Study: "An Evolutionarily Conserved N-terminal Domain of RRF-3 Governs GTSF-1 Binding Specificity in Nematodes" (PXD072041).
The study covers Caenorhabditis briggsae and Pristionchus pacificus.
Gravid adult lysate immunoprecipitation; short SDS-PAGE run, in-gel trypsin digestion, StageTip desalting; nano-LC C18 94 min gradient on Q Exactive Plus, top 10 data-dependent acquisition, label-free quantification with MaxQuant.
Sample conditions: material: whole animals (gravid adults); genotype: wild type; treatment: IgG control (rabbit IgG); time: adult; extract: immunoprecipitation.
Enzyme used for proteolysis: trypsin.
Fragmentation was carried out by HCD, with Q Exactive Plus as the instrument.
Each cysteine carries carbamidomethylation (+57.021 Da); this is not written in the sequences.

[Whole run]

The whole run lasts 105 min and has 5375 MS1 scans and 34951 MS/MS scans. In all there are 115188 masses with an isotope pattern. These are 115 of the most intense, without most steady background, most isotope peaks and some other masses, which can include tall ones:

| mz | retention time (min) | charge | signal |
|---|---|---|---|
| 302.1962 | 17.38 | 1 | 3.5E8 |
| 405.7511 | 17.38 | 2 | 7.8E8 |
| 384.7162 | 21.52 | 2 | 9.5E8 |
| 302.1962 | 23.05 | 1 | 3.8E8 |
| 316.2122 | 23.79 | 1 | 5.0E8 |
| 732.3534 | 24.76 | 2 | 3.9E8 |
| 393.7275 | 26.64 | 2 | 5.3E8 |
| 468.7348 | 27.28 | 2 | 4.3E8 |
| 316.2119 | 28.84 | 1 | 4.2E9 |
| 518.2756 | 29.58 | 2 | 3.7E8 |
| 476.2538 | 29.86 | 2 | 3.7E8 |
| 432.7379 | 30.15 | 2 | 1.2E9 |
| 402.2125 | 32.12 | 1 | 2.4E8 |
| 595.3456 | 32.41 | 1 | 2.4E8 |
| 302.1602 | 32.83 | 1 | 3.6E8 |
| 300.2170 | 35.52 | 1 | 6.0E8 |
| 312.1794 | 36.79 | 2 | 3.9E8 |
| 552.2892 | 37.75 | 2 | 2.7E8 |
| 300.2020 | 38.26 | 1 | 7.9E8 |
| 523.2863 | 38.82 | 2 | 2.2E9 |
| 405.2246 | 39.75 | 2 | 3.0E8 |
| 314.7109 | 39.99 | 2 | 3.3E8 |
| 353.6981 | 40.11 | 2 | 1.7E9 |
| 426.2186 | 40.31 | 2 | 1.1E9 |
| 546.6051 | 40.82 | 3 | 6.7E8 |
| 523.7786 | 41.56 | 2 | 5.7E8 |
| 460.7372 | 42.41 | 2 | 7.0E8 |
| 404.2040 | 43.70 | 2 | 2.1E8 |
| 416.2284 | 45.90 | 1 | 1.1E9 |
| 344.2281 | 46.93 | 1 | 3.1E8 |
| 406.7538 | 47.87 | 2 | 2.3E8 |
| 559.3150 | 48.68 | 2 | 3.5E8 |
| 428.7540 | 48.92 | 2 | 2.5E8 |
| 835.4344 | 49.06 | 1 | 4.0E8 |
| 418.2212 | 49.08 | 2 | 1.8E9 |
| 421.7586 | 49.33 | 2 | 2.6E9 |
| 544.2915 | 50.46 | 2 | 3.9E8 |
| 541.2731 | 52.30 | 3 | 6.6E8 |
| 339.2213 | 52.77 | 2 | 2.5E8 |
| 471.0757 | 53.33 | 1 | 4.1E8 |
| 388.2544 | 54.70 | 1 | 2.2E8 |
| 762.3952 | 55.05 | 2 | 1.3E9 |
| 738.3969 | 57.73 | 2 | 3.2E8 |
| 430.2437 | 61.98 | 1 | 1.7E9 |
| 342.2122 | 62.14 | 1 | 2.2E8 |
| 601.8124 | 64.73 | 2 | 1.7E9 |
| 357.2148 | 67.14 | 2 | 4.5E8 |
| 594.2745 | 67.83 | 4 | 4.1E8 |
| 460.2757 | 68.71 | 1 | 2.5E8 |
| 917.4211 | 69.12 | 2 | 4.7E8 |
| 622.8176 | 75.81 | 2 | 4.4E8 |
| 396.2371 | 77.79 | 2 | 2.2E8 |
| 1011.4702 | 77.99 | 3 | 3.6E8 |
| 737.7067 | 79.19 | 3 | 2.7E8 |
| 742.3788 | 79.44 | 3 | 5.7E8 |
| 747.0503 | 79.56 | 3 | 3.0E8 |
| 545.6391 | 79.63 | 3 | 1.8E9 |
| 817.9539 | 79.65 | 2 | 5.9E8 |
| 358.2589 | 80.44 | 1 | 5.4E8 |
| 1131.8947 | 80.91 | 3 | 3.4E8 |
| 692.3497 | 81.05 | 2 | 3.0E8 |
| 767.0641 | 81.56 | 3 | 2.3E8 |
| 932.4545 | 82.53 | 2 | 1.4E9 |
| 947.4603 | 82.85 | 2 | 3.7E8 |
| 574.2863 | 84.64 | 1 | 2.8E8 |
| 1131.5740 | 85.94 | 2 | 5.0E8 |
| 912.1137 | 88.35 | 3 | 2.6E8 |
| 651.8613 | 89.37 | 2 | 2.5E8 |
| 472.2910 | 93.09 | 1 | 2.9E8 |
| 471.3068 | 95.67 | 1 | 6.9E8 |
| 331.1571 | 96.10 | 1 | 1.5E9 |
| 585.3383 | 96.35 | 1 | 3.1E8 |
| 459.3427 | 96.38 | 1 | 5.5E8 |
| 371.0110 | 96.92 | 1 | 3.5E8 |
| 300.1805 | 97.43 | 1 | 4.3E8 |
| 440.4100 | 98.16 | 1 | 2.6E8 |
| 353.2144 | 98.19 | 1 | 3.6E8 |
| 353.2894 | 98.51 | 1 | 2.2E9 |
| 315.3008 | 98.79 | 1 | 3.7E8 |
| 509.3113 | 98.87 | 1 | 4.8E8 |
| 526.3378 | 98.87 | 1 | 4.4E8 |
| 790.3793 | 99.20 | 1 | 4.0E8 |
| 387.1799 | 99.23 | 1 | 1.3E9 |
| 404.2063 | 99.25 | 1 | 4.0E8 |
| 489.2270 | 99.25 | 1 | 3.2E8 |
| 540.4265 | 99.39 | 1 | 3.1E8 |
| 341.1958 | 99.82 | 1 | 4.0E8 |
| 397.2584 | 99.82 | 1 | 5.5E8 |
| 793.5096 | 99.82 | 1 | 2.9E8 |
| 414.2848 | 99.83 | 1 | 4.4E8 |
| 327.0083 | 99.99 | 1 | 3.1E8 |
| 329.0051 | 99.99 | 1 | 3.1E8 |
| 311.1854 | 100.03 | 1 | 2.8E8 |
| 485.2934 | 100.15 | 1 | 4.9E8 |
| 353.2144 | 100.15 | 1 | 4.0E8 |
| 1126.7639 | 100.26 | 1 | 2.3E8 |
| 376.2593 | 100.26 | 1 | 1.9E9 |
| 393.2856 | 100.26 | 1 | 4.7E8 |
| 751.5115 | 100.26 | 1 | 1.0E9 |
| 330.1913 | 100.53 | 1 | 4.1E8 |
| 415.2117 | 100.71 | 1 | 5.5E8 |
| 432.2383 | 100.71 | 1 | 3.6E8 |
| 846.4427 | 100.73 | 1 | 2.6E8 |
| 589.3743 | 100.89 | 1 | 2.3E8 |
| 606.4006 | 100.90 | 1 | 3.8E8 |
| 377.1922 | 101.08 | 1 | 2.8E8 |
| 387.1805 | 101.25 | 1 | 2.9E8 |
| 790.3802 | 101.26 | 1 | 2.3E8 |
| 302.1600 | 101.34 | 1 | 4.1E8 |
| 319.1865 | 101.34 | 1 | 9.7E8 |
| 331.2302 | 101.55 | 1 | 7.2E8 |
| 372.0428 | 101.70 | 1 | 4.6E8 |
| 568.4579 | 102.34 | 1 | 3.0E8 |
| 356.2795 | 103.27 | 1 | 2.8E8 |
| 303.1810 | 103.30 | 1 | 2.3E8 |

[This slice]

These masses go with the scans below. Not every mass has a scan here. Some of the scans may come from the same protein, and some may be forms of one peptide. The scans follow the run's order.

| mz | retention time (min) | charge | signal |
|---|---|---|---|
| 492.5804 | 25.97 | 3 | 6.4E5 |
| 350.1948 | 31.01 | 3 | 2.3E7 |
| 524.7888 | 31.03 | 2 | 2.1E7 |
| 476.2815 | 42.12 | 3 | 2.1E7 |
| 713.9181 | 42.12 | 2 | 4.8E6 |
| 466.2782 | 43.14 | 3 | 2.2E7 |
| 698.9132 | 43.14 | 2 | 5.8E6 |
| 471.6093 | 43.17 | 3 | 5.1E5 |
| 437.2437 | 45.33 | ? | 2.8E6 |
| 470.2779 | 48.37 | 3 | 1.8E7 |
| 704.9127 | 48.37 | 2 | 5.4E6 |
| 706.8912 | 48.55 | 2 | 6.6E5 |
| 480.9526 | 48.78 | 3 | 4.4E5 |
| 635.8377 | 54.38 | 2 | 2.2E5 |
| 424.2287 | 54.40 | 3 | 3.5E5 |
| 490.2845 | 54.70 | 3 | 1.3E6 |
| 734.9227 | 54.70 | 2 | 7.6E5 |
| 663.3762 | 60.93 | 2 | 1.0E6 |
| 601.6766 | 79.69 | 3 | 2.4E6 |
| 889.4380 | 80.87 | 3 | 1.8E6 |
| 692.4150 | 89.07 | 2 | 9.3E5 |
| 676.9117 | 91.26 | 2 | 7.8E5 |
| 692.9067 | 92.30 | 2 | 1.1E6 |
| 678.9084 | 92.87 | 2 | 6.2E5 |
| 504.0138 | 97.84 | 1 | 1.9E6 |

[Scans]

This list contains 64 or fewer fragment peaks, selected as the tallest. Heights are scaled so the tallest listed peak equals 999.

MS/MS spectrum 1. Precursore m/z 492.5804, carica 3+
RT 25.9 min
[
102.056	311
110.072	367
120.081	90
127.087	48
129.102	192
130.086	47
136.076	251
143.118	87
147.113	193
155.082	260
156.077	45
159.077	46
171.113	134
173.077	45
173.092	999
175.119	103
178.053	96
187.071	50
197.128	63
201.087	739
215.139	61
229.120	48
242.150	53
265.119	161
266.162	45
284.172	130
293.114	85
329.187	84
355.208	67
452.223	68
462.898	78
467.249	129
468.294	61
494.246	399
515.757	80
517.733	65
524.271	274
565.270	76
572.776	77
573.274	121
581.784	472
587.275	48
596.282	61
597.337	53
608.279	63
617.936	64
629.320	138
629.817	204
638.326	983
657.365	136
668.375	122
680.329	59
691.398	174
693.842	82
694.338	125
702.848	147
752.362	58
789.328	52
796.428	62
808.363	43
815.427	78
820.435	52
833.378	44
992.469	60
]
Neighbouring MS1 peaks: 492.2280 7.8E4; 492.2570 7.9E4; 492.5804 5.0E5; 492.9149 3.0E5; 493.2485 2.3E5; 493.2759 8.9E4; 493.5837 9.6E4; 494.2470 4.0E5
Marked peaks:
147.113  y1
284.172  y2
355.208  y3
468.294  y4
597.337  y5
668.375  y6
796.428  y7
467.249  y8++
524.271  y9++
581.784  y10++
638.326  y11++
702.848  y12++
201.087  b2
808.363  b7
129.102  y1-H2O
130.086  y1-NH3
266.162  y2-H2O
515.757  y9-NH3++
572.776  y10-H2O++
573.274  y10-NH3++
629.320  y11-H2O++
629.817  y11-NH3++
693.842  y12-H2O++
694.338  y12-NH3++
173.092  a2
229.120  int ID
102.056  imm. E
110.072  imm. H
Best candidate: AEIDNHQAELAHK (confidence 99%)

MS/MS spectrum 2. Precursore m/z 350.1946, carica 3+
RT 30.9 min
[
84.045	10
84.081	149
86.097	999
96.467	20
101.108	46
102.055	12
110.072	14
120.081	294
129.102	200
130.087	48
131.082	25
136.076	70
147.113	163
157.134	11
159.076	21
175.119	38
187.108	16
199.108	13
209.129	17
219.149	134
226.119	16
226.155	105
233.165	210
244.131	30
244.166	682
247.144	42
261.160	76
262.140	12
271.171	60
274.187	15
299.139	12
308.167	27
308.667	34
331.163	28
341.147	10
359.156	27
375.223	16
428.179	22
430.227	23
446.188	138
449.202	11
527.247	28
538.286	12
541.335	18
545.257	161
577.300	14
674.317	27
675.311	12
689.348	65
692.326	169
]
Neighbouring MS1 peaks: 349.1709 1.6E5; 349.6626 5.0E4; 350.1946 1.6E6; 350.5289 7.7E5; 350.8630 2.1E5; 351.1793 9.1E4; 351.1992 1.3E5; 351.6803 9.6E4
Marked peaks:
147.113  y1
244.166  y2
689.348  y6
261.160  b2
129.102  y1-H2O
130.087  y1-NH3
226.155  y2-H2O
233.165  a2
187.108  int VS
219.149  int FV-CO
244.131  int DK
247.144  int FV
331.163  int SDK
359.156  int DKD
430.227  int VSDK
446.188  int SDKD
449.202  int FVSD
84.081  imm. K-NH3
86.097  imm. L/I
101.108  imm. K
120.081  imm. F
Best candidate: IFVSDKDPK (confidence 98%)

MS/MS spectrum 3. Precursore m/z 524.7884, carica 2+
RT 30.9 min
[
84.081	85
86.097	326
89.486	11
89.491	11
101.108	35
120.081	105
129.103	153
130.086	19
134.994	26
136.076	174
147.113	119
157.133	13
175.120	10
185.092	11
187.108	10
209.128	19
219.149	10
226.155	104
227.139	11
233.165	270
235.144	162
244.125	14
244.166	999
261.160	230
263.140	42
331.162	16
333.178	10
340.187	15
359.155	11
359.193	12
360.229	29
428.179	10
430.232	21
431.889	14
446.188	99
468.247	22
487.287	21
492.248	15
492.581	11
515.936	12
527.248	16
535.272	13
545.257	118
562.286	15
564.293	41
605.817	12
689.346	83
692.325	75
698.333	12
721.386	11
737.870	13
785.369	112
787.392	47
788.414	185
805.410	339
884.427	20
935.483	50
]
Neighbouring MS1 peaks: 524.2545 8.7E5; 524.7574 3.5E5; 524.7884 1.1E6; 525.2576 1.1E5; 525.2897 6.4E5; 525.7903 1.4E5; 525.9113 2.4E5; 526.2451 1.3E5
The same neutral mass as scan 2, at another charge and at about the same time. Shared peaks include that scan's b2, y1, y2 and y6.
Marked peaks:
147.113  y1
244.166  y2
359.193  y3
487.287  y4
689.346  y6
788.414  y7
935.483  y8
468.247  y8++
261.160  b2
360.229  b3
562.286  b5
805.410  b7
129.103  y1-H2O
130.086  y1-NH3
226.155  y2-H2O
227.139  y2-NH3
235.144  y4-H2O++
787.392  b7-H2O
233.165  a2
187.108  int VS
331.162  int SDK
359.155  int DKD
430.232  int VSDK
446.188  int SDKD
84.081  imm. K-NH3
86.097  imm. L/I
101.108  imm. K
120.081  imm. F
Best candidate: IFVSDKDPK (confidence 99%)
Another precursor seems to contribute: YVSYTTGEK (2+, m/z 524.25): b2 263.140, y3 333.178, y5 535.272, y6 698.333, y7 785.369

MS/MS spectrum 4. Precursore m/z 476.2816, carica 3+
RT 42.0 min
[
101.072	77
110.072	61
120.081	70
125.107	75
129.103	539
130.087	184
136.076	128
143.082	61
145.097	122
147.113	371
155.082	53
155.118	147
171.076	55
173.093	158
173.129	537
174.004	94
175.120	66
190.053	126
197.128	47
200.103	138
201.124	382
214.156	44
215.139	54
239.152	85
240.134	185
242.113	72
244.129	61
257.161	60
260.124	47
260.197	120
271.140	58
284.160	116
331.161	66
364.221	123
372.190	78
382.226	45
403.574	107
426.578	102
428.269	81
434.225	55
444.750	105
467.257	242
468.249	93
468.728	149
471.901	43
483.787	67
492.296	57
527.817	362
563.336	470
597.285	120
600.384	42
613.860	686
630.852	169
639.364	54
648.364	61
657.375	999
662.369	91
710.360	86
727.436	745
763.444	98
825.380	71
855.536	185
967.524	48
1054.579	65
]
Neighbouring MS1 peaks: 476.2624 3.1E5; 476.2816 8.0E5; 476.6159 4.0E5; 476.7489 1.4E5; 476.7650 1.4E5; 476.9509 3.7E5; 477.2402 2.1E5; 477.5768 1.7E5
Marked peaks:
147.113  y1
260.197  y2
727.436  y7
364.221  y7++
855.536  y8
428.269  y8++
492.296  y9++
527.817  y10++
563.336  y11++
613.860  y12++
657.375  y13++
201.124  b2
129.103  y1-H2O
130.087  y1-NH3
483.787  y9-NH3++
648.364  y13-H2O++
284.160  b3-H2O
173.129  a2
143.082  int AA
145.097  int TA-CO
155.082  int TA-H2O
173.093  int TA
200.103  int AQ
242.113  int STA-H2O
244.129  int TAA
257.161  int QK
260.124  int STA
271.140  int AAQ
331.161  int STAA
372.190  int TAAQ
468.249  int PAGEI
101.072  imm. Q
Best candidate: LSTAAQKPAGEIIK (confidence 99%)

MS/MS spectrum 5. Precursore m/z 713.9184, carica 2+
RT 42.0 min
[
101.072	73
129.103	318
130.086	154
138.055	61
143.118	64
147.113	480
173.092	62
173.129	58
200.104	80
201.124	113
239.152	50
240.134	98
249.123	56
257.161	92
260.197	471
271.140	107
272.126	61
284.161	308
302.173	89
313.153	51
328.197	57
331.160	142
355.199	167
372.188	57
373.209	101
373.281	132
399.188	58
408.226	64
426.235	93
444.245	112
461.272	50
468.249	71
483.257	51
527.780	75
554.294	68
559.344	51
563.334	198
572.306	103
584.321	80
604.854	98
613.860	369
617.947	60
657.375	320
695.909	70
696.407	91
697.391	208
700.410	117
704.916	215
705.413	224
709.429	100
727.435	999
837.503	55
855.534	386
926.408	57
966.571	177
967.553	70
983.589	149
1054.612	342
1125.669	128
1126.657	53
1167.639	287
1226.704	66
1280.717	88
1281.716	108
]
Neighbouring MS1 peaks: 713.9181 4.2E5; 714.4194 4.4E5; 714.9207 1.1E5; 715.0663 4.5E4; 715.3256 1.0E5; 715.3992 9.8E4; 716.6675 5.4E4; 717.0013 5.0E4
Same neutral mass as scan 4, at another charge and at about the same time. The peaks in common include scan 4's b2, y1, y2, y7, y8, y11++, y12++ and y13++.
Marked peaks:
147.113  y1
260.197  y2
373.281  y3
559.344  y5
727.435  y7
855.534  y8
983.589  y9
1125.669  y11
563.334  y11++
1226.704  y12
613.860  y12++
657.375  y13++
201.124  b2
302.173  b3
373.209  b4
444.245  b5
572.306  b6
527.780  b11++
1167.639  b12
584.321  b12++
1280.717  b13
129.103  y1-H2O
130.086  y1-NH3
709.429  y7-H2O
966.571  y9-NH3
604.854  y12-H2O++
284.161  b3-H2O
355.199  b4-H2O
426.235  b5-H2O
554.294  b6-H2O
173.129  a2
704.916  p-H2O++
705.413  p-NH3++
173.092  int TA
200.104  int AQ
257.161  int QK
271.140  int AAQ
328.197  int AQK
331.160  int STAA
372.188  int TAAQ
468.249  int PAGEI
101.072  imm. Q
1281.716  b13 13C
Best candidate: LSTAAQKPAGEIIK (confidence 99%)

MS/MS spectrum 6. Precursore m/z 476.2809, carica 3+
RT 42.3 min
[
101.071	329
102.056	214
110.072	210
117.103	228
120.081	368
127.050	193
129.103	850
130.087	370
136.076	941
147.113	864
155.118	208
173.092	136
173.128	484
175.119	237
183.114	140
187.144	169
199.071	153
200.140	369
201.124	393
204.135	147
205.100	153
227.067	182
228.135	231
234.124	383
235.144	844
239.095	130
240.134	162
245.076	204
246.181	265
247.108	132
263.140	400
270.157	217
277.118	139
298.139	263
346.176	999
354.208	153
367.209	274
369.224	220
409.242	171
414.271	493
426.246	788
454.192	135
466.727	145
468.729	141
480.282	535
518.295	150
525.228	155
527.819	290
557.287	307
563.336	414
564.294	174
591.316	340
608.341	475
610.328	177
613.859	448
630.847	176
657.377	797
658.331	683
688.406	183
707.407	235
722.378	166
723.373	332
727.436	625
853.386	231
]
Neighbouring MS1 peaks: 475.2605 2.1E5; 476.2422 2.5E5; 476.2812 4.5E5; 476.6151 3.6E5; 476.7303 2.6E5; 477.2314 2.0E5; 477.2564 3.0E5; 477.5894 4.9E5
Same neutral mass as scan 5, at another charge and at about the same time. The peaks in common include scan 5's b2, y1, y7, y11++, y12++ and y13++.
Marked peaks:
147.113  y1
187.144  y3++
727.436  y7
527.819  y10++
563.336  y11++
613.859  y12++
657.377  y13++
201.124  b2
129.103  y1-H2O
130.087  y1-NH3
183.114  b2-H2O
173.128  a2
101.071  imm. Q
102.056  imm. E
Best candidate: LSTAAQKPAGEIIK (confidence 99%)

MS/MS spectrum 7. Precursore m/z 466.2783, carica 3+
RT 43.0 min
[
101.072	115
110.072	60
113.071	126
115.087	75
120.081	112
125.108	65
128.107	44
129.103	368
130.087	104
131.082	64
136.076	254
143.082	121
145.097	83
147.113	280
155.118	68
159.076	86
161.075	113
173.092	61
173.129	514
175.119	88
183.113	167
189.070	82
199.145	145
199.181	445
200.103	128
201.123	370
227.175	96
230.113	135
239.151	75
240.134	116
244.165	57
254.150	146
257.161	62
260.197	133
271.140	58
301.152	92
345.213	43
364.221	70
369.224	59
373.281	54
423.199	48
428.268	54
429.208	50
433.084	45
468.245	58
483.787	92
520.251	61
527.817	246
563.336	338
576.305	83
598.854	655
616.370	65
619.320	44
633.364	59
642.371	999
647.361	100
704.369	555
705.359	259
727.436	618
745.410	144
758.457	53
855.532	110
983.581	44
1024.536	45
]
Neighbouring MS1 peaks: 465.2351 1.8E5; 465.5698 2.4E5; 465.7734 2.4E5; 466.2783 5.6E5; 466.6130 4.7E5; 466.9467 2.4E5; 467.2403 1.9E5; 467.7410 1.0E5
Marked peaks:
147.113  y1
260.197  y2
373.281  y3
727.436  y7
364.221  y7++
855.532  y8
428.268  y8++
983.581  y9
527.817  y10++
563.336  y11++
598.854  y12++
642.371  y13++
201.123  b2
1024.536  b11
129.103  y1-H2O
130.087  y1-NH3
483.787  y9-NH3++
633.364  y13-H2O++
183.113  b2-H2O
254.150  b3-H2O
173.129  a2
244.165  a3
115.087  int AA-CO
131.082  int SA-CO
143.082  int AA
159.076  int SA
199.181  int II-CO
200.103  int AQ
227.175  int II
230.113  int SAA
257.161  int QK
271.140  int AAQ
301.152  int SAAA
468.245  int PAGEI
101.072  imm. Q
Best candidate: LSAAAQKPAGEIIK (confidence 99%)

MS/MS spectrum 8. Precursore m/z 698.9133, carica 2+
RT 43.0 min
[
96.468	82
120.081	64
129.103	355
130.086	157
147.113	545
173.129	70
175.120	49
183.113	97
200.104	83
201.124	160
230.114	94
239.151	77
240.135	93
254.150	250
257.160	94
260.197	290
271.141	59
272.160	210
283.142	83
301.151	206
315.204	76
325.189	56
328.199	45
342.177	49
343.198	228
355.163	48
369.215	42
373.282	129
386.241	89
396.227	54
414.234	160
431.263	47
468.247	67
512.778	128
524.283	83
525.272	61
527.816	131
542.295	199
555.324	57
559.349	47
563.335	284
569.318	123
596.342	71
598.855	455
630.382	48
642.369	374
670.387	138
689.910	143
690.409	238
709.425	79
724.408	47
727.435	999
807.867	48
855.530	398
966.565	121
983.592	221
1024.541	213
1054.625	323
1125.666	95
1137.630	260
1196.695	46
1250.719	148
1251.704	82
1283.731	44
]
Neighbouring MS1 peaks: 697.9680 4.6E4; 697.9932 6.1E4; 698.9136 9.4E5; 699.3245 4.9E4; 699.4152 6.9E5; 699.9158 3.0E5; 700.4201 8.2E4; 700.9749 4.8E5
Same neutral mass as scan 7, in a different charge state and at about the same time. Shared peaks include that scan's y3, y7, y8, y9, y10++, y11++, y12++ and y13++.
Marked peaks:
147.113  y1
260.197  y2
373.282  y3
559.349  y5
630.382  y6
727.435  y7
855.530  y8
983.592  y9
1054.625  y10
527.816  y10++
1125.666  y11
563.335  y11++
1196.695  y12
598.855  y12++
1283.731  y13
642.369  y13++
201.124  b2
272.160  b3
343.198  b4
414.234  b5
542.295  b6
670.387  b7
1024.541  b11
512.778  b11++
1137.630  b12
569.318  b12++
1250.719  b13
129.103  y1-H2O
130.086  y1-NH3
709.425  y7-H2O
966.565  y9-NH3
183.113  b2-H2O
254.150  b3-H2O
325.189  b4-H2O
396.227  b5-H2O
524.283  b6-H2O
525.272  b6-NH3
173.129  a2
315.204  a4
386.241  a5
689.910  p-H2O++
200.104  int AQ
230.114  int SAA
257.160  int QK
271.141  int AAQ
301.151  int SAAA
328.199  int AQK
342.177  int AAAQ
355.163  int PAGE
468.247  int PAGEI
690.409  p-H2O++ 13C
Best candidate: LSAAAQKPAGEIIK (confidence 99%)

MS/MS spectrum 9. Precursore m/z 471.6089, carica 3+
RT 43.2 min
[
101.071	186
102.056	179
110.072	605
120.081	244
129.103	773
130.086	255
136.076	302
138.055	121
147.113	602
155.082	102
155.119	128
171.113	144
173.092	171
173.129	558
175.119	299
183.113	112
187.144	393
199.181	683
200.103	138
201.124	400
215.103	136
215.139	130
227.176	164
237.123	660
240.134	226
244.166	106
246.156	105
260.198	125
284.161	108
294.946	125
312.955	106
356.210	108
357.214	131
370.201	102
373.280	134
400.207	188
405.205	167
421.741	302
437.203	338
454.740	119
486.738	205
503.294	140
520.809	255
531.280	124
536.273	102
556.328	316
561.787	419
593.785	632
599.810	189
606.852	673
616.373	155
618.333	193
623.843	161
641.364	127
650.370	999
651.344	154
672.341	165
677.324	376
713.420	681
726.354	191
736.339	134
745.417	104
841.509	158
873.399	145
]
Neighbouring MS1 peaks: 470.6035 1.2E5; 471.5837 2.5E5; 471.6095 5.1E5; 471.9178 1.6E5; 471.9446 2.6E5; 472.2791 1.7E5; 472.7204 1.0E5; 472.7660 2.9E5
Marked peaks:
147.113  y1
260.198  y2
373.280  y3
187.144  y3++
616.373  y6
713.420  y7
357.214  y7++
841.509  y8
520.809  y10++
556.328  y11++
606.852  y12++
650.370  y13++
201.124  b2
129.103  y1-H2O
130.086  y1-NH3
641.364  y13-H2O++
183.113  b2-H2O
284.161  b3-H2O
173.129  a2
101.071  imm. Q
Best candidate: LSTAAQKPAGDIIK (confidence 99%)

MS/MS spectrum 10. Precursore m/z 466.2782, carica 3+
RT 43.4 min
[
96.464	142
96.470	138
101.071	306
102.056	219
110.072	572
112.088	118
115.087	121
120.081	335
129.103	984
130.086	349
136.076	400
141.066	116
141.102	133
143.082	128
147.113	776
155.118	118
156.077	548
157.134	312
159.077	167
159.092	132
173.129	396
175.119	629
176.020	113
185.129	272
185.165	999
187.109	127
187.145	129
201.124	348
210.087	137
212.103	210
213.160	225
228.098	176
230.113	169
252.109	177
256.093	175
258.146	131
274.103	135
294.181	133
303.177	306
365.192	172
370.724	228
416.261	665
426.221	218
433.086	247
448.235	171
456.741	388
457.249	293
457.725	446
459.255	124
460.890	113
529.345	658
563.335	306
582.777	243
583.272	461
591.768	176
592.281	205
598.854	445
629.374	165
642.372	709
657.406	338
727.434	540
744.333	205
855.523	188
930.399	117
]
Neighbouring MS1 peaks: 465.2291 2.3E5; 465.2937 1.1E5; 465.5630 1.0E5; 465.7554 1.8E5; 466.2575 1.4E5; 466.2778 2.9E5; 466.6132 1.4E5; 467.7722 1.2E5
Same precursor as scan 7 and at about the same time. Recurring here: scan 7's b2, y1, y7, y8, y11++, y12++ and y13++.
Marked peaks:
147.113  y1
187.145  y3++
727.434  y7
855.523  y8
563.335  y11++
598.854  y12++
642.372  y13++
201.124  b2
129.103  y1-H2O
130.086  y1-NH3
173.129  a2
212.103  int SAA-H2O
230.113  int SAA
101.071  imm. Q
102.056  imm. E
Best candidate: LSAAAQKPAGEIIK (confidence 99%)

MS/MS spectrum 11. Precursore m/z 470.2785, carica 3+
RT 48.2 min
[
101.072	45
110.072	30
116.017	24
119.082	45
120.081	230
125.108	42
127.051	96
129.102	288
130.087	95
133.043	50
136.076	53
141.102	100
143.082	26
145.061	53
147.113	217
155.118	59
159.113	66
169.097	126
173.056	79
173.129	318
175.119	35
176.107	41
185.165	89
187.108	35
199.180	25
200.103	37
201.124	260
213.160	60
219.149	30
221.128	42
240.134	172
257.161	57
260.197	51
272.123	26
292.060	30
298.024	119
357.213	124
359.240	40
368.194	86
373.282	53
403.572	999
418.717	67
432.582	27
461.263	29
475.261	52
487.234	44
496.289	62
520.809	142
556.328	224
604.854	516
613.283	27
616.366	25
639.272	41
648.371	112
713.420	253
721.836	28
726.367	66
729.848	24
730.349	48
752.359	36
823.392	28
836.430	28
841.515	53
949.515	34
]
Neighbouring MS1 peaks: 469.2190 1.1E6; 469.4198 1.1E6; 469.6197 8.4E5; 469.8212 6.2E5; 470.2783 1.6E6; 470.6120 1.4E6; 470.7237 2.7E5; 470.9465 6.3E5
Marked peaks:
147.113  y1
260.197  y2
373.282  y3
616.366  y6
713.420  y7
357.213  y7++
841.515  y8
520.809  y10++
556.328  y11++
604.854  y12++
403.572  y12+++
648.371  y13++
432.582  y13+++
201.124  b2
461.263  b10++
129.102  y1-H2O
130.087  y1-NH3
173.129  a2
240.134  int PAA
368.194  int PAAQ
496.289  int PAAQK
101.072  imm. Q
Best candidate: LSPAAQKPAGDILK (confidence 99%)

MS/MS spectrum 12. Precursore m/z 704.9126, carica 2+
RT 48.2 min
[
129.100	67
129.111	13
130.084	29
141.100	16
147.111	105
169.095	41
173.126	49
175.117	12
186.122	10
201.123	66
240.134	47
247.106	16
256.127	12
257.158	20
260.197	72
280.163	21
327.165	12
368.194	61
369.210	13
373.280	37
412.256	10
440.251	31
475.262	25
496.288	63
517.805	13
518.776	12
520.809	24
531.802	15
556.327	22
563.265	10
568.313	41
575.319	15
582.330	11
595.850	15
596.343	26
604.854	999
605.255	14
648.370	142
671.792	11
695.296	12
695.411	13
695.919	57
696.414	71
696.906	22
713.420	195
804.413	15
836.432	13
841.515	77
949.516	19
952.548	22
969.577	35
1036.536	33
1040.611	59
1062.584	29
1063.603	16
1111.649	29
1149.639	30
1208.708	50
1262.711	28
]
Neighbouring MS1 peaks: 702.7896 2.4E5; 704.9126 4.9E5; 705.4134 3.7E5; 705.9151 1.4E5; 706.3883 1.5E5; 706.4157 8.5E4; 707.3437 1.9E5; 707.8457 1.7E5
Same neutral mass as scan 11, at another charge and at about the same time. Recurring here: scan 11's y2, y3, y7, y8, y10++, y11++, y12++ and y13++.
Marked peaks:
147.111  y1
260.197  y2
373.280  y3
713.420  y7
841.515  y8
969.577  y9
1040.611  y10
520.809  y10++
1111.649  y11
556.327  y11++
1208.708  y12
604.854  y12++
648.370  y13++
201.123  b2
369.210  b4
440.251  b5
568.313  b6
1036.536  b11
518.776  b11++
575.319  b12++
1262.711  b13
130.084  y1-NH3
695.411  y7-H2O
412.256  y8-H2O++
952.548  y9-NH3
595.850  y12-H2O++
596.343  y12-NH3++
280.163  b3-H2O
173.126  a2
240.134  int PAA
256.127  int SPA
327.165  int SPAA
368.194  int PAAQ
496.288  int PAAQK
Best candidate: LSPAAQKPAGDILK (confidence 99%)

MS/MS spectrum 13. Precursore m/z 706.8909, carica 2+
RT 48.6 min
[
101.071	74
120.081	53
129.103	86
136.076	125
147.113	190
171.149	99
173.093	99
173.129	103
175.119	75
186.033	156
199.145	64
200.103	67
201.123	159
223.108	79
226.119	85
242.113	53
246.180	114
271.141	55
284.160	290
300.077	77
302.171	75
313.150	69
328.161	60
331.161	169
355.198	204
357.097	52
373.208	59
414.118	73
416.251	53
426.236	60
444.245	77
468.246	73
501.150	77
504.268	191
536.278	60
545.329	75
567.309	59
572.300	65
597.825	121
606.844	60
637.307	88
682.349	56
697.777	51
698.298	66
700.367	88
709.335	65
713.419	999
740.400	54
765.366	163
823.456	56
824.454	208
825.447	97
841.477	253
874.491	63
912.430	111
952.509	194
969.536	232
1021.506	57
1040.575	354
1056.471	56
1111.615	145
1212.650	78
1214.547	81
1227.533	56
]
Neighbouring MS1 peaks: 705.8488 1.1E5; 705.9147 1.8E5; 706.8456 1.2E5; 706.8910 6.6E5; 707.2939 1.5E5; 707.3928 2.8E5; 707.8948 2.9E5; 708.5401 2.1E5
Marked peaks:
147.113  y1
246.180  y2
545.329  y5
713.419  y7
841.477  y8
969.536  y9
1040.575  y10
1111.615  y11
1212.650  y12
201.123  b2
302.171  b3
373.208  b4
444.245  b5
572.300  b6
700.367  b7
129.103  y1-H2O
824.454  y8-NH3
952.509  y9-NH3
597.825  y12-H2O++
284.160  b3-H2O
355.198  b4-H2O
426.236  b5-H2O
682.349  b7-H2O
173.129  a2
416.251  a5
173.093  int TA
200.103  int AQ
226.119  int QP
271.141  int AAQ
328.161  int AQQ
331.161  int STAA
468.246  int PAGEI
101.071  imm. Q
Best candidate: LSTAAQQPAGEIVK (confidence 99%)

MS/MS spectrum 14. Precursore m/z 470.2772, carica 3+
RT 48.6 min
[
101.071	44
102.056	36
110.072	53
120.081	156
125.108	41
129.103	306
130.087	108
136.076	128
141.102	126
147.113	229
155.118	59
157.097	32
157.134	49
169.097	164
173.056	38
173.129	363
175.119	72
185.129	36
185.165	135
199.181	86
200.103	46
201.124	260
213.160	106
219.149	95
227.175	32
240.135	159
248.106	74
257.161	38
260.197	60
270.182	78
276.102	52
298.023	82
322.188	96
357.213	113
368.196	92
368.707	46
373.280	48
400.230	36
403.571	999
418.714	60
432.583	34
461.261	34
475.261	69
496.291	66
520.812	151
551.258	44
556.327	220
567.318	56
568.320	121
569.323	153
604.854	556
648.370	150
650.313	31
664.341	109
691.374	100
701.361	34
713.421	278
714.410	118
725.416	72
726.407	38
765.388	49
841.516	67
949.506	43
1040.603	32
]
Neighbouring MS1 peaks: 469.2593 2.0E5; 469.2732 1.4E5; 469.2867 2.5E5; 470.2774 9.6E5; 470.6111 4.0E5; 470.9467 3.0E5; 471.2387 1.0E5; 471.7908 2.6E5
The same neutral mass as scan 12, at another charge and at about the same time. Recurring here: that scan's y3, y7, y8, y10, y10++, y11++, y12++ and y13++.
Marked peaks:
147.113  y1
260.197  y2
373.280  y3
713.421  y7
357.213  y7++
841.516  y8
1040.603  y10
520.812  y10++
556.327  y11++
604.854  y12++
403.571  y12+++
648.370  y13++
432.583  y13+++
201.124  b2
461.261  b10++
129.103  y1-H2O
130.087  y1-NH3
173.129  a2
270.182  a3
240.135  int PAA
368.196  int PAAQ
496.291  int PAAQK
567.318  int PAGDIL
101.071  imm. Q
Best candidate: LSPAAQKPAGDILK (confidence 99%)

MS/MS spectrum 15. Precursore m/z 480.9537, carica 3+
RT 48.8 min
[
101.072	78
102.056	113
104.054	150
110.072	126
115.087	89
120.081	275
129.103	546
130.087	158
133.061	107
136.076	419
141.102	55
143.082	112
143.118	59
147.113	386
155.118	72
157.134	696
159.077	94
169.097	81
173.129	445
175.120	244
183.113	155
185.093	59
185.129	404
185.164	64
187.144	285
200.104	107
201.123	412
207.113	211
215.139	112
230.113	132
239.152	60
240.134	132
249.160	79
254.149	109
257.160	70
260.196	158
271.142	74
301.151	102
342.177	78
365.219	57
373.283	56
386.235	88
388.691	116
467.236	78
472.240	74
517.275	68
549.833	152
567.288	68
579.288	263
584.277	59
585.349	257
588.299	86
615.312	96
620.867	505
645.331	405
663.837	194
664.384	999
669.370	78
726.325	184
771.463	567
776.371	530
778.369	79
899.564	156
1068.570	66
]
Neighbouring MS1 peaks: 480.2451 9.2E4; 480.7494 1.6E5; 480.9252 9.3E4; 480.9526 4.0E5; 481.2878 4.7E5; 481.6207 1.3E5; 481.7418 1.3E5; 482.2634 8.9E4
Marked peaks:
147.113  y1
260.196  y2
373.283  y3
187.144  y3++
771.463  y7
386.235  y7++
899.564  y8
549.833  y10++
585.349  y11++
620.867  y12++
664.384  y13++
201.123  b2
1068.570  b11
129.103  y1-H2O
130.087  y1-NH3
183.113  b2-H2O
254.149  b3-H2O
173.129  a2
230.113  int SAA
271.142  int AAQ
301.151  int SAAA
342.177  int AAAQ
101.072  imm. Q
102.056  imm. E
Best candidate: LSAAAQKPATEILK (confidence 99%)

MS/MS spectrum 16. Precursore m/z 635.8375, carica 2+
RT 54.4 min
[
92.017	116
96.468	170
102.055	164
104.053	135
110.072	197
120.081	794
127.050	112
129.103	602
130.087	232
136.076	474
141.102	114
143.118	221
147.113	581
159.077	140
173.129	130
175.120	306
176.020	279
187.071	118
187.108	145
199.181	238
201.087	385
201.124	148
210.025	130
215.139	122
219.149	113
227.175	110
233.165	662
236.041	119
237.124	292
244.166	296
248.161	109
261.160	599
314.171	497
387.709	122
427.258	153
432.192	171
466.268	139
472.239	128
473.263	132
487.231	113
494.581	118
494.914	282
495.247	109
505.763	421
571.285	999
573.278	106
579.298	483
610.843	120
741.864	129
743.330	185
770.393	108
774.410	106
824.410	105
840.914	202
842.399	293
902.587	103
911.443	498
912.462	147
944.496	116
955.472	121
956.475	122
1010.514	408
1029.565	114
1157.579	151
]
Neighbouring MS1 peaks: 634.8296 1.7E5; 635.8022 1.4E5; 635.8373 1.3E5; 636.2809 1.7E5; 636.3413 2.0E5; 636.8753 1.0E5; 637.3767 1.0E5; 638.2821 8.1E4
Marked peaks:
147.113  y1
248.161  y2
466.268  y4
824.410  y7
911.443  y8
1010.514  y9
505.763  y9++
1157.579  y10
579.298  y10++
261.160  b2
129.103  y1-H2O
130.087  y1-NH3
233.165  a2
120.081  imm. F
Best candidate: IFVSDKDAFTK (confidence 95%)

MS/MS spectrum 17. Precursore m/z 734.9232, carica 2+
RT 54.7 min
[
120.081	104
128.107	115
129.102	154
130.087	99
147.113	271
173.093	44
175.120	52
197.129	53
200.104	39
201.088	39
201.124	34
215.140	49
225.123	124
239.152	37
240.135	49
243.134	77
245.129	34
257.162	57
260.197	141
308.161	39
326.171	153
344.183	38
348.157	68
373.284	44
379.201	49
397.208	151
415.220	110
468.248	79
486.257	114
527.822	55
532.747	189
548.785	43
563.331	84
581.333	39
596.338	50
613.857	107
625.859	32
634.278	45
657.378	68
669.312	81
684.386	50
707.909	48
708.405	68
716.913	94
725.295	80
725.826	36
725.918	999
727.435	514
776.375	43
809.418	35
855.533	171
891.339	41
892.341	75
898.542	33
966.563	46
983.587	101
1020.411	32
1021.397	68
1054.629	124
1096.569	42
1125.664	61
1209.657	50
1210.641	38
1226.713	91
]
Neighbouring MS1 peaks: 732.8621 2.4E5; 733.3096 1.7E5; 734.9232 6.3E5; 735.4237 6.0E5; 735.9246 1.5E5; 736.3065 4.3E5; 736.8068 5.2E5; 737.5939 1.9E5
Relative to scan 4, this peptide measures about 42.01 Da heavier. Recurring here: scan 4's y1, y2, y7, y8, y10++, y11++, y12++ and y13++. Shifted by that mass: scan 4's b2 to 243.134.
Marked peaks:
147.113  y1
260.197  y2
373.284  y3
727.435  y7
855.533  y8
983.587  y9
1054.629  y10
527.822  y10++
1125.664  y11
563.331  y11++
1226.713  y12
613.857  y12++
657.378  y13++
243.134  b2
344.183  b3
415.220  b4
486.257  b5
1096.569  b11
548.785  b11++
1209.657  b12
129.102  y1-H2O
130.087  y1-NH3
966.563  y9-NH3
225.123  b2-H2O
326.171  b3-H2O
397.208  b4-H2O
468.248  b5-H2O
128.107  a1
215.140  a2
725.918  p-H2O++
173.093  int TA
200.104  int AQ
257.162  int QK
581.333  int PAGEII
Best candidate: (+42.01)-LSTAAQKPAGEIIK (confidence 80%)

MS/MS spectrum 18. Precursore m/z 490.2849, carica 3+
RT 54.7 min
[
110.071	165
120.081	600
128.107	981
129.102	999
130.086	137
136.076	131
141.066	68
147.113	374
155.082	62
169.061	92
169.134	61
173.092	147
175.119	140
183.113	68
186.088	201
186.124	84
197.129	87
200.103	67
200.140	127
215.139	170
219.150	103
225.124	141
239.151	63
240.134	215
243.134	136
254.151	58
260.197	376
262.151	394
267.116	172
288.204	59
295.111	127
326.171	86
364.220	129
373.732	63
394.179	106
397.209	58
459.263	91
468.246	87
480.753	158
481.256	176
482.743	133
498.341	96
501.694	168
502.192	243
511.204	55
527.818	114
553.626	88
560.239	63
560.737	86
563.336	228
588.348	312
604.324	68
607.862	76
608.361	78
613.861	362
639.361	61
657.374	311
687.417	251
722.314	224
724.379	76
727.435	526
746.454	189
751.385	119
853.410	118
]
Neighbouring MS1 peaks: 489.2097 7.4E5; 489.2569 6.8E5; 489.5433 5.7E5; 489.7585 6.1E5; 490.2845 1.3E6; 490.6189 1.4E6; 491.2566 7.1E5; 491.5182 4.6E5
Relative to scan 4, this peptide measures about 42.01 Da heavier. Recurring here: that scan's y1, y2, y7, y7++, y10++, y11++, y12++ and y13++. Moved by the same mass: that scan's b2 to 243.134.
Marked peaks:
147.113  y1
260.197  y2
727.435  y7
364.220  y7++
527.818  y10++
563.336  y11++
613.861  y12++
657.374  y13++
243.134  b2
129.102  y1-H2O
130.086  y1-NH3
225.124  b2-H2O
326.171  b3-H2O
397.209  b4-H2O
468.246  b5-H2O
128.107  a1
215.139  a2
Best candidate: (+42.01)-LSTAAQKPAGEIIK (confidence 85%)

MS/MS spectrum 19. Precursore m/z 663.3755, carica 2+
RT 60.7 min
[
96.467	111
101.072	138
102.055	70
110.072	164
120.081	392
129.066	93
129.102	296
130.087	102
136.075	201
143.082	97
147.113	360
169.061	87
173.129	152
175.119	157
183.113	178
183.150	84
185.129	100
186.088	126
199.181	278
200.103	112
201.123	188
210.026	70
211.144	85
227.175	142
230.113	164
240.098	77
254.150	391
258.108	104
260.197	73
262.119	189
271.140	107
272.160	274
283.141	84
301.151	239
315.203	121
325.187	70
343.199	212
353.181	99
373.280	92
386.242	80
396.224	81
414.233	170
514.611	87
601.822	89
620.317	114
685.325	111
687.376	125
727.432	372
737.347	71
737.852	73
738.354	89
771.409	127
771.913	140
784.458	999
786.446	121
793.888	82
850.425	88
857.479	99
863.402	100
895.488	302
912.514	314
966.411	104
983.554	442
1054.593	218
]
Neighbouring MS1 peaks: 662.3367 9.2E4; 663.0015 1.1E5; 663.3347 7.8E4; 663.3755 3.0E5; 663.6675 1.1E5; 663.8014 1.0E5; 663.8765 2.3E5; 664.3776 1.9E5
Marked peaks:
147.113  y1
260.197  y2
373.280  y3
727.432  y7
784.458  y8
912.514  y9
983.554  y10
1054.593  y11
201.123  b2
272.160  b3
343.199  b4
414.233  b5
129.102  y1-H2O
130.087  y1-NH3
895.488  y9-NH3
183.113  b2-H2O
254.150  b3-H2O
325.187  b4-H2O
396.224  b5-H2O
173.129  a2
315.203  a4
386.242  a5
129.066  int AG
143.082  int AA
186.088  int QG
199.181  int II-CO
200.103  int AQ
227.175  int II
230.113  int SAA
240.098  int AGE-H2O
258.108  int AGE
271.140  int AAQ
283.141  int QGP
301.151  int SAAA
101.072  imm. Q
102.055  imm. E
Best candidate: LSAAAQGPAGEIIK (confidence 99%)

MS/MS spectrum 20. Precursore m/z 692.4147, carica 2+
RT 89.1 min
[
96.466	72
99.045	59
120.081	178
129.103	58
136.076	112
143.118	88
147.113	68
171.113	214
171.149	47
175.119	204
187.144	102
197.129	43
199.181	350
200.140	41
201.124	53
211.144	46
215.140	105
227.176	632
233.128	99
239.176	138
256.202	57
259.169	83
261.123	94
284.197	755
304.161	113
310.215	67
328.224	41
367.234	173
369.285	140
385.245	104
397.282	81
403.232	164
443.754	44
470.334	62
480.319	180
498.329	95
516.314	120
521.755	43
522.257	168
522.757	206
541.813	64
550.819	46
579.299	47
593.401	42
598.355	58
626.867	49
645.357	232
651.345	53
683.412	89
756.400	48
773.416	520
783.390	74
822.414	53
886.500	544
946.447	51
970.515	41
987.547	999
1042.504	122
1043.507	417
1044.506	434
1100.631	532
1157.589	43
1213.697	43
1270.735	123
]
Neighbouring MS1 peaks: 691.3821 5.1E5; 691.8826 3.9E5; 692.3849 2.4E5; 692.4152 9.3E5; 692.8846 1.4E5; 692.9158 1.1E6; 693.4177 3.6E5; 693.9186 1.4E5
Marked peaks:
175.119  y1
304.161  y2
403.232  y3
516.314  y4
645.357  y5
773.416  y6
886.500  y7
443.754  y7++
987.547  y8
1100.631  y9
550.819  y9++
1270.735  y11
171.113  b2
284.197  b3
397.282  b4
498.329  b5
970.515  y8-NH3
541.813  y9-H2O++
598.355  y10-H2O++
626.867  y11-H2O++
480.319  b5-H2O
593.401  b6-H2O
143.118  a2
256.202  a3
369.285  a4
470.334  a5
683.412  p-H2O++
187.144  int LT-CO
197.129  int LT-H2O
199.181  int IL-CO
215.140  int LT
227.176  int IL
310.215  int ILT-H2O
328.224  int ILT
385.245  int GILT
Best candidate: IGILTLQEIVER (confidence 99%)

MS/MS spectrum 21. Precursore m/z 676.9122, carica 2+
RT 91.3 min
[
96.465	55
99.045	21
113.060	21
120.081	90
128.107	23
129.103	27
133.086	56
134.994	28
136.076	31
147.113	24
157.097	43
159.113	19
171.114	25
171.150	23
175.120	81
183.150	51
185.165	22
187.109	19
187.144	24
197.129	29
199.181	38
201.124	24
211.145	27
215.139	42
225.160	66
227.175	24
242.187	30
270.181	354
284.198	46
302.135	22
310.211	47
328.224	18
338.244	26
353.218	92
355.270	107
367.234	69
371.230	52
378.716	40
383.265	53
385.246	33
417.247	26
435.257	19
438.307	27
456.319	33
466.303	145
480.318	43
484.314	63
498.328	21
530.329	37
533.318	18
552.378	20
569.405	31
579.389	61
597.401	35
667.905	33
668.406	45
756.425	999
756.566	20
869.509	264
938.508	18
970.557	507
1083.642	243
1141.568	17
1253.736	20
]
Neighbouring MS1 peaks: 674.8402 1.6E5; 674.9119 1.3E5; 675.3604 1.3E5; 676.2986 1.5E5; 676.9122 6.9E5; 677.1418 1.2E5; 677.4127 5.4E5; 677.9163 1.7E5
Marked peaks:
175.120  y1
417.247  y3
530.329  y4
756.425  y6
378.716  y6++
869.509  y7
435.257  y7++
970.557  y8
1083.642  y9
1253.736  y11
157.097  b2
270.181  b3
383.265  b4
484.314  b5
597.401  b6
533.318  y9-H2O++
466.303  b5-H2O
579.389  b6-H2O
129.103  a2
242.187  a3
355.270  a4
456.319  a5
569.405  a6
667.905  p-H2O++
171.114  int GI
183.150  int LP-CO
187.144  int LT-CO
197.129  int LT-H2O
199.181  int IL-CO
211.145  int LP
215.139  int LT
227.175  int IL
284.198  int GIL
310.211  int ILT-H2O
328.224  int ILT
385.246  int GILT
668.406  p-H2O++ 13C
Best candidate: VGILTLPEILER (confidence 99%)

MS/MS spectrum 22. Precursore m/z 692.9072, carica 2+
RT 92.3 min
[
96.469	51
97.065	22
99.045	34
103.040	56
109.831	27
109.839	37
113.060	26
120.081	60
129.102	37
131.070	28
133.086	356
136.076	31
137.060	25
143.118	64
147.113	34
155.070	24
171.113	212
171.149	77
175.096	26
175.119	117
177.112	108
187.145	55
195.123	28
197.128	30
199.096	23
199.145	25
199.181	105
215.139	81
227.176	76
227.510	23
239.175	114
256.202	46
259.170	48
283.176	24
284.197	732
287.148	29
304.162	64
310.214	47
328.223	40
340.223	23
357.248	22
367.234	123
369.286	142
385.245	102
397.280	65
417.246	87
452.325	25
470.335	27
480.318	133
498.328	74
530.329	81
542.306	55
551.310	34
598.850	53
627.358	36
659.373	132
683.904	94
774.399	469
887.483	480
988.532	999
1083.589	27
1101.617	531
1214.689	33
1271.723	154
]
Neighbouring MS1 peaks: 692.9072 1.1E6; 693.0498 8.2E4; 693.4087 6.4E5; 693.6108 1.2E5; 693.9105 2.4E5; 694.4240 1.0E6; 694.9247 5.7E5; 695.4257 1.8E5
Marked peaks:
175.119  y1
304.162  y2
417.246  y3
530.329  y4
659.373  y5
774.399  y6
887.483  y7
988.532  y8
1101.617  y9
551.310  y9++
1214.689  y10
1271.723  y11
171.113  b2
284.197  b3
397.280  b4
498.328  b5
542.306  y9-H2O++
598.850  y10-H2O++
627.358  y11-H2O++
480.318  b5-H2O
143.118  a2
256.202  a3
369.286  a4
470.335  a5
683.904  p-H2O++
187.145  int LT-CO
197.128  int LT-H2O
199.181  int IL-CO
215.139  int LT
227.176  int IL
310.214  int ILT-H2O
328.223  int ILT
385.245  int GILT
Best candidate: IGILTLDEILER (confidence 99%)

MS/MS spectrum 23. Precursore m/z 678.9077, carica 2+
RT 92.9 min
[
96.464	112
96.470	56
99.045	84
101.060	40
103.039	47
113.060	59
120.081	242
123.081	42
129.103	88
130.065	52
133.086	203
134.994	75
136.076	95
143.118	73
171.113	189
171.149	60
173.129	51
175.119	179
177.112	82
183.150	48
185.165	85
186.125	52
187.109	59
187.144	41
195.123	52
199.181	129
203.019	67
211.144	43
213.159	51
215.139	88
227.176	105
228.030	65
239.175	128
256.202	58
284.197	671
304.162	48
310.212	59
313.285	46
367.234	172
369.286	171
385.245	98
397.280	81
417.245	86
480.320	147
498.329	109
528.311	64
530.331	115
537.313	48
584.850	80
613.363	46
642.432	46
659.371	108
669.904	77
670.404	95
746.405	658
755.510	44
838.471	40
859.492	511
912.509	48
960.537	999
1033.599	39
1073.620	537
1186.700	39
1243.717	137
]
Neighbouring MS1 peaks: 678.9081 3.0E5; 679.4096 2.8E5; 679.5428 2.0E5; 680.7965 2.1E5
Marked peaks:
175.119  y1
304.162  y2
417.245  y3
530.331  y4
659.371  y5
746.405  y6
859.492  y7
960.537  y8
1073.620  y9
537.313  y9++
1186.700  y10
1243.717  y11
171.113  b2
284.197  b3
397.280  b4
498.329  b5
528.311  y9-H2O++
584.850  y10-H2O++
613.363  y11-H2O++
480.320  b5-H2O
143.118  a2
256.202  a3
369.286  a4
669.904  p-H2O++
187.144  int LT-CO
199.181  int IL-CO
215.139  int LT
227.176  int IL
385.245  int GILT
670.404  p-H2O++ 13C
Best candidate: IGILTLSEILER (confidence 99%)

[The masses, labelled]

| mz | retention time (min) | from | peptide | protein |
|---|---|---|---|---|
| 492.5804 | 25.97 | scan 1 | AEIDNHQAELAHK | Uncharacterized protein (A0A2A6C6W1) |
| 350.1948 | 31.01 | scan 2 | IFVSDKDPK | Uncharacterized protein (A0A2A6C6W1) |
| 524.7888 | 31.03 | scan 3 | IFVSDKDPK | Uncharacterized protein (A0A2A6C6W1) |
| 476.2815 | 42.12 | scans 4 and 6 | LSTAAQKPAGEIIK | Uncharacterized protein (A0A2A6C6W1) |
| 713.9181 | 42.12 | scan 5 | LSTAAQKPAGEIIK | Uncharacterized protein (A0A2A6C6W1) |
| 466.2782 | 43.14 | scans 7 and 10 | LSAAAQKPAGEIIK | Uncharacterized protein (A0A2A6C6W1) |
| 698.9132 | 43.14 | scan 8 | LSAAAQKPAGEIIK | Uncharacterized protein (A0A2A6C6W1) |
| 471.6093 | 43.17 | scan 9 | LSTAAQKPAGDIIK | Uncharacterized protein (A0A2A6C6W1) |
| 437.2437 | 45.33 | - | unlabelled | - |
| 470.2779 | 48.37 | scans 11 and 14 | LSPAAQKPAGDILK | Uncharacterized protein (A0A2A6C6W1) |
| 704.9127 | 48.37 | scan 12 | LSPAAQKPAGDILK | Uncharacterized protein (A0A2A6C6W1) |
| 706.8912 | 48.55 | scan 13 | LSTAAQQPAGEIVK | Uncharacterized protein (A0A2A6C6W1) |
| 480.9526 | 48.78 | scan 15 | LSAAAQKPATEILK | Uncharacterized protein (A0A2A6C6W1) |
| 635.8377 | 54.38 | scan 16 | IFVSDKDAFTK | Uncharacterized protein (A0A2A6C6W1) |
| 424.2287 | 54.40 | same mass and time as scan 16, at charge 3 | IFVSDKDAFTK | Uncharacterized protein (A0A2A6C6W1) |
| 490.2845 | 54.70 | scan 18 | (+42.01)-LSTAAQKPAGEIIK | Uncharacterized protein (A0A2A6C6W1) |
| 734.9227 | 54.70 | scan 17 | (+42.01)-LSTAAQKPAGEIIK (uncertain) | Uncharacterized protein (A0A2A6C6W1), if the peptide is right |
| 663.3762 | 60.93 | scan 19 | LSAAAQGPAGEIIK | Uncharacterized protein (A0A2A6C6W1) |
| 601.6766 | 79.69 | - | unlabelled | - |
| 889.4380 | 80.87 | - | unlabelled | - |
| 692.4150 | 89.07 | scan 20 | IGILTLQEIVER | Uncharacterized protein (A0A2A6C6W1) |
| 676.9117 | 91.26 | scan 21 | VGILTLPEILER | Uncharacterized protein (A0A2A6C6W1) |
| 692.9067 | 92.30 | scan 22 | IGILTLDEILER | Uncharacterized protein (A0A2A6C6W1) |
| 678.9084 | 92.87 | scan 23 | IGILTLSEILER | Uncharacterized protein (A0A2A6C6W1) |
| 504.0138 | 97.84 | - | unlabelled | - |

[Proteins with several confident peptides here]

- Scans 1, 2, 3, 4, 5, 6, 7, 8, 9, 10, 11, 12, 13, 14, 15, 16, 18, 19, 20, 21, 22 and 23: 14 peptides of Uncharacterized protein (WBGene00098367, A0A2A6C6W1, Pristionchus pacificus). These scans cover residues 234-247, 288-299, 471-482, 504-517, 616-626, 689-702, 785-798, 826-838, 872-885, 1022-1033, 1151-1164, 1205-1216 and 1326-1348 of its 1862 residues. Scan 17 may belong here too.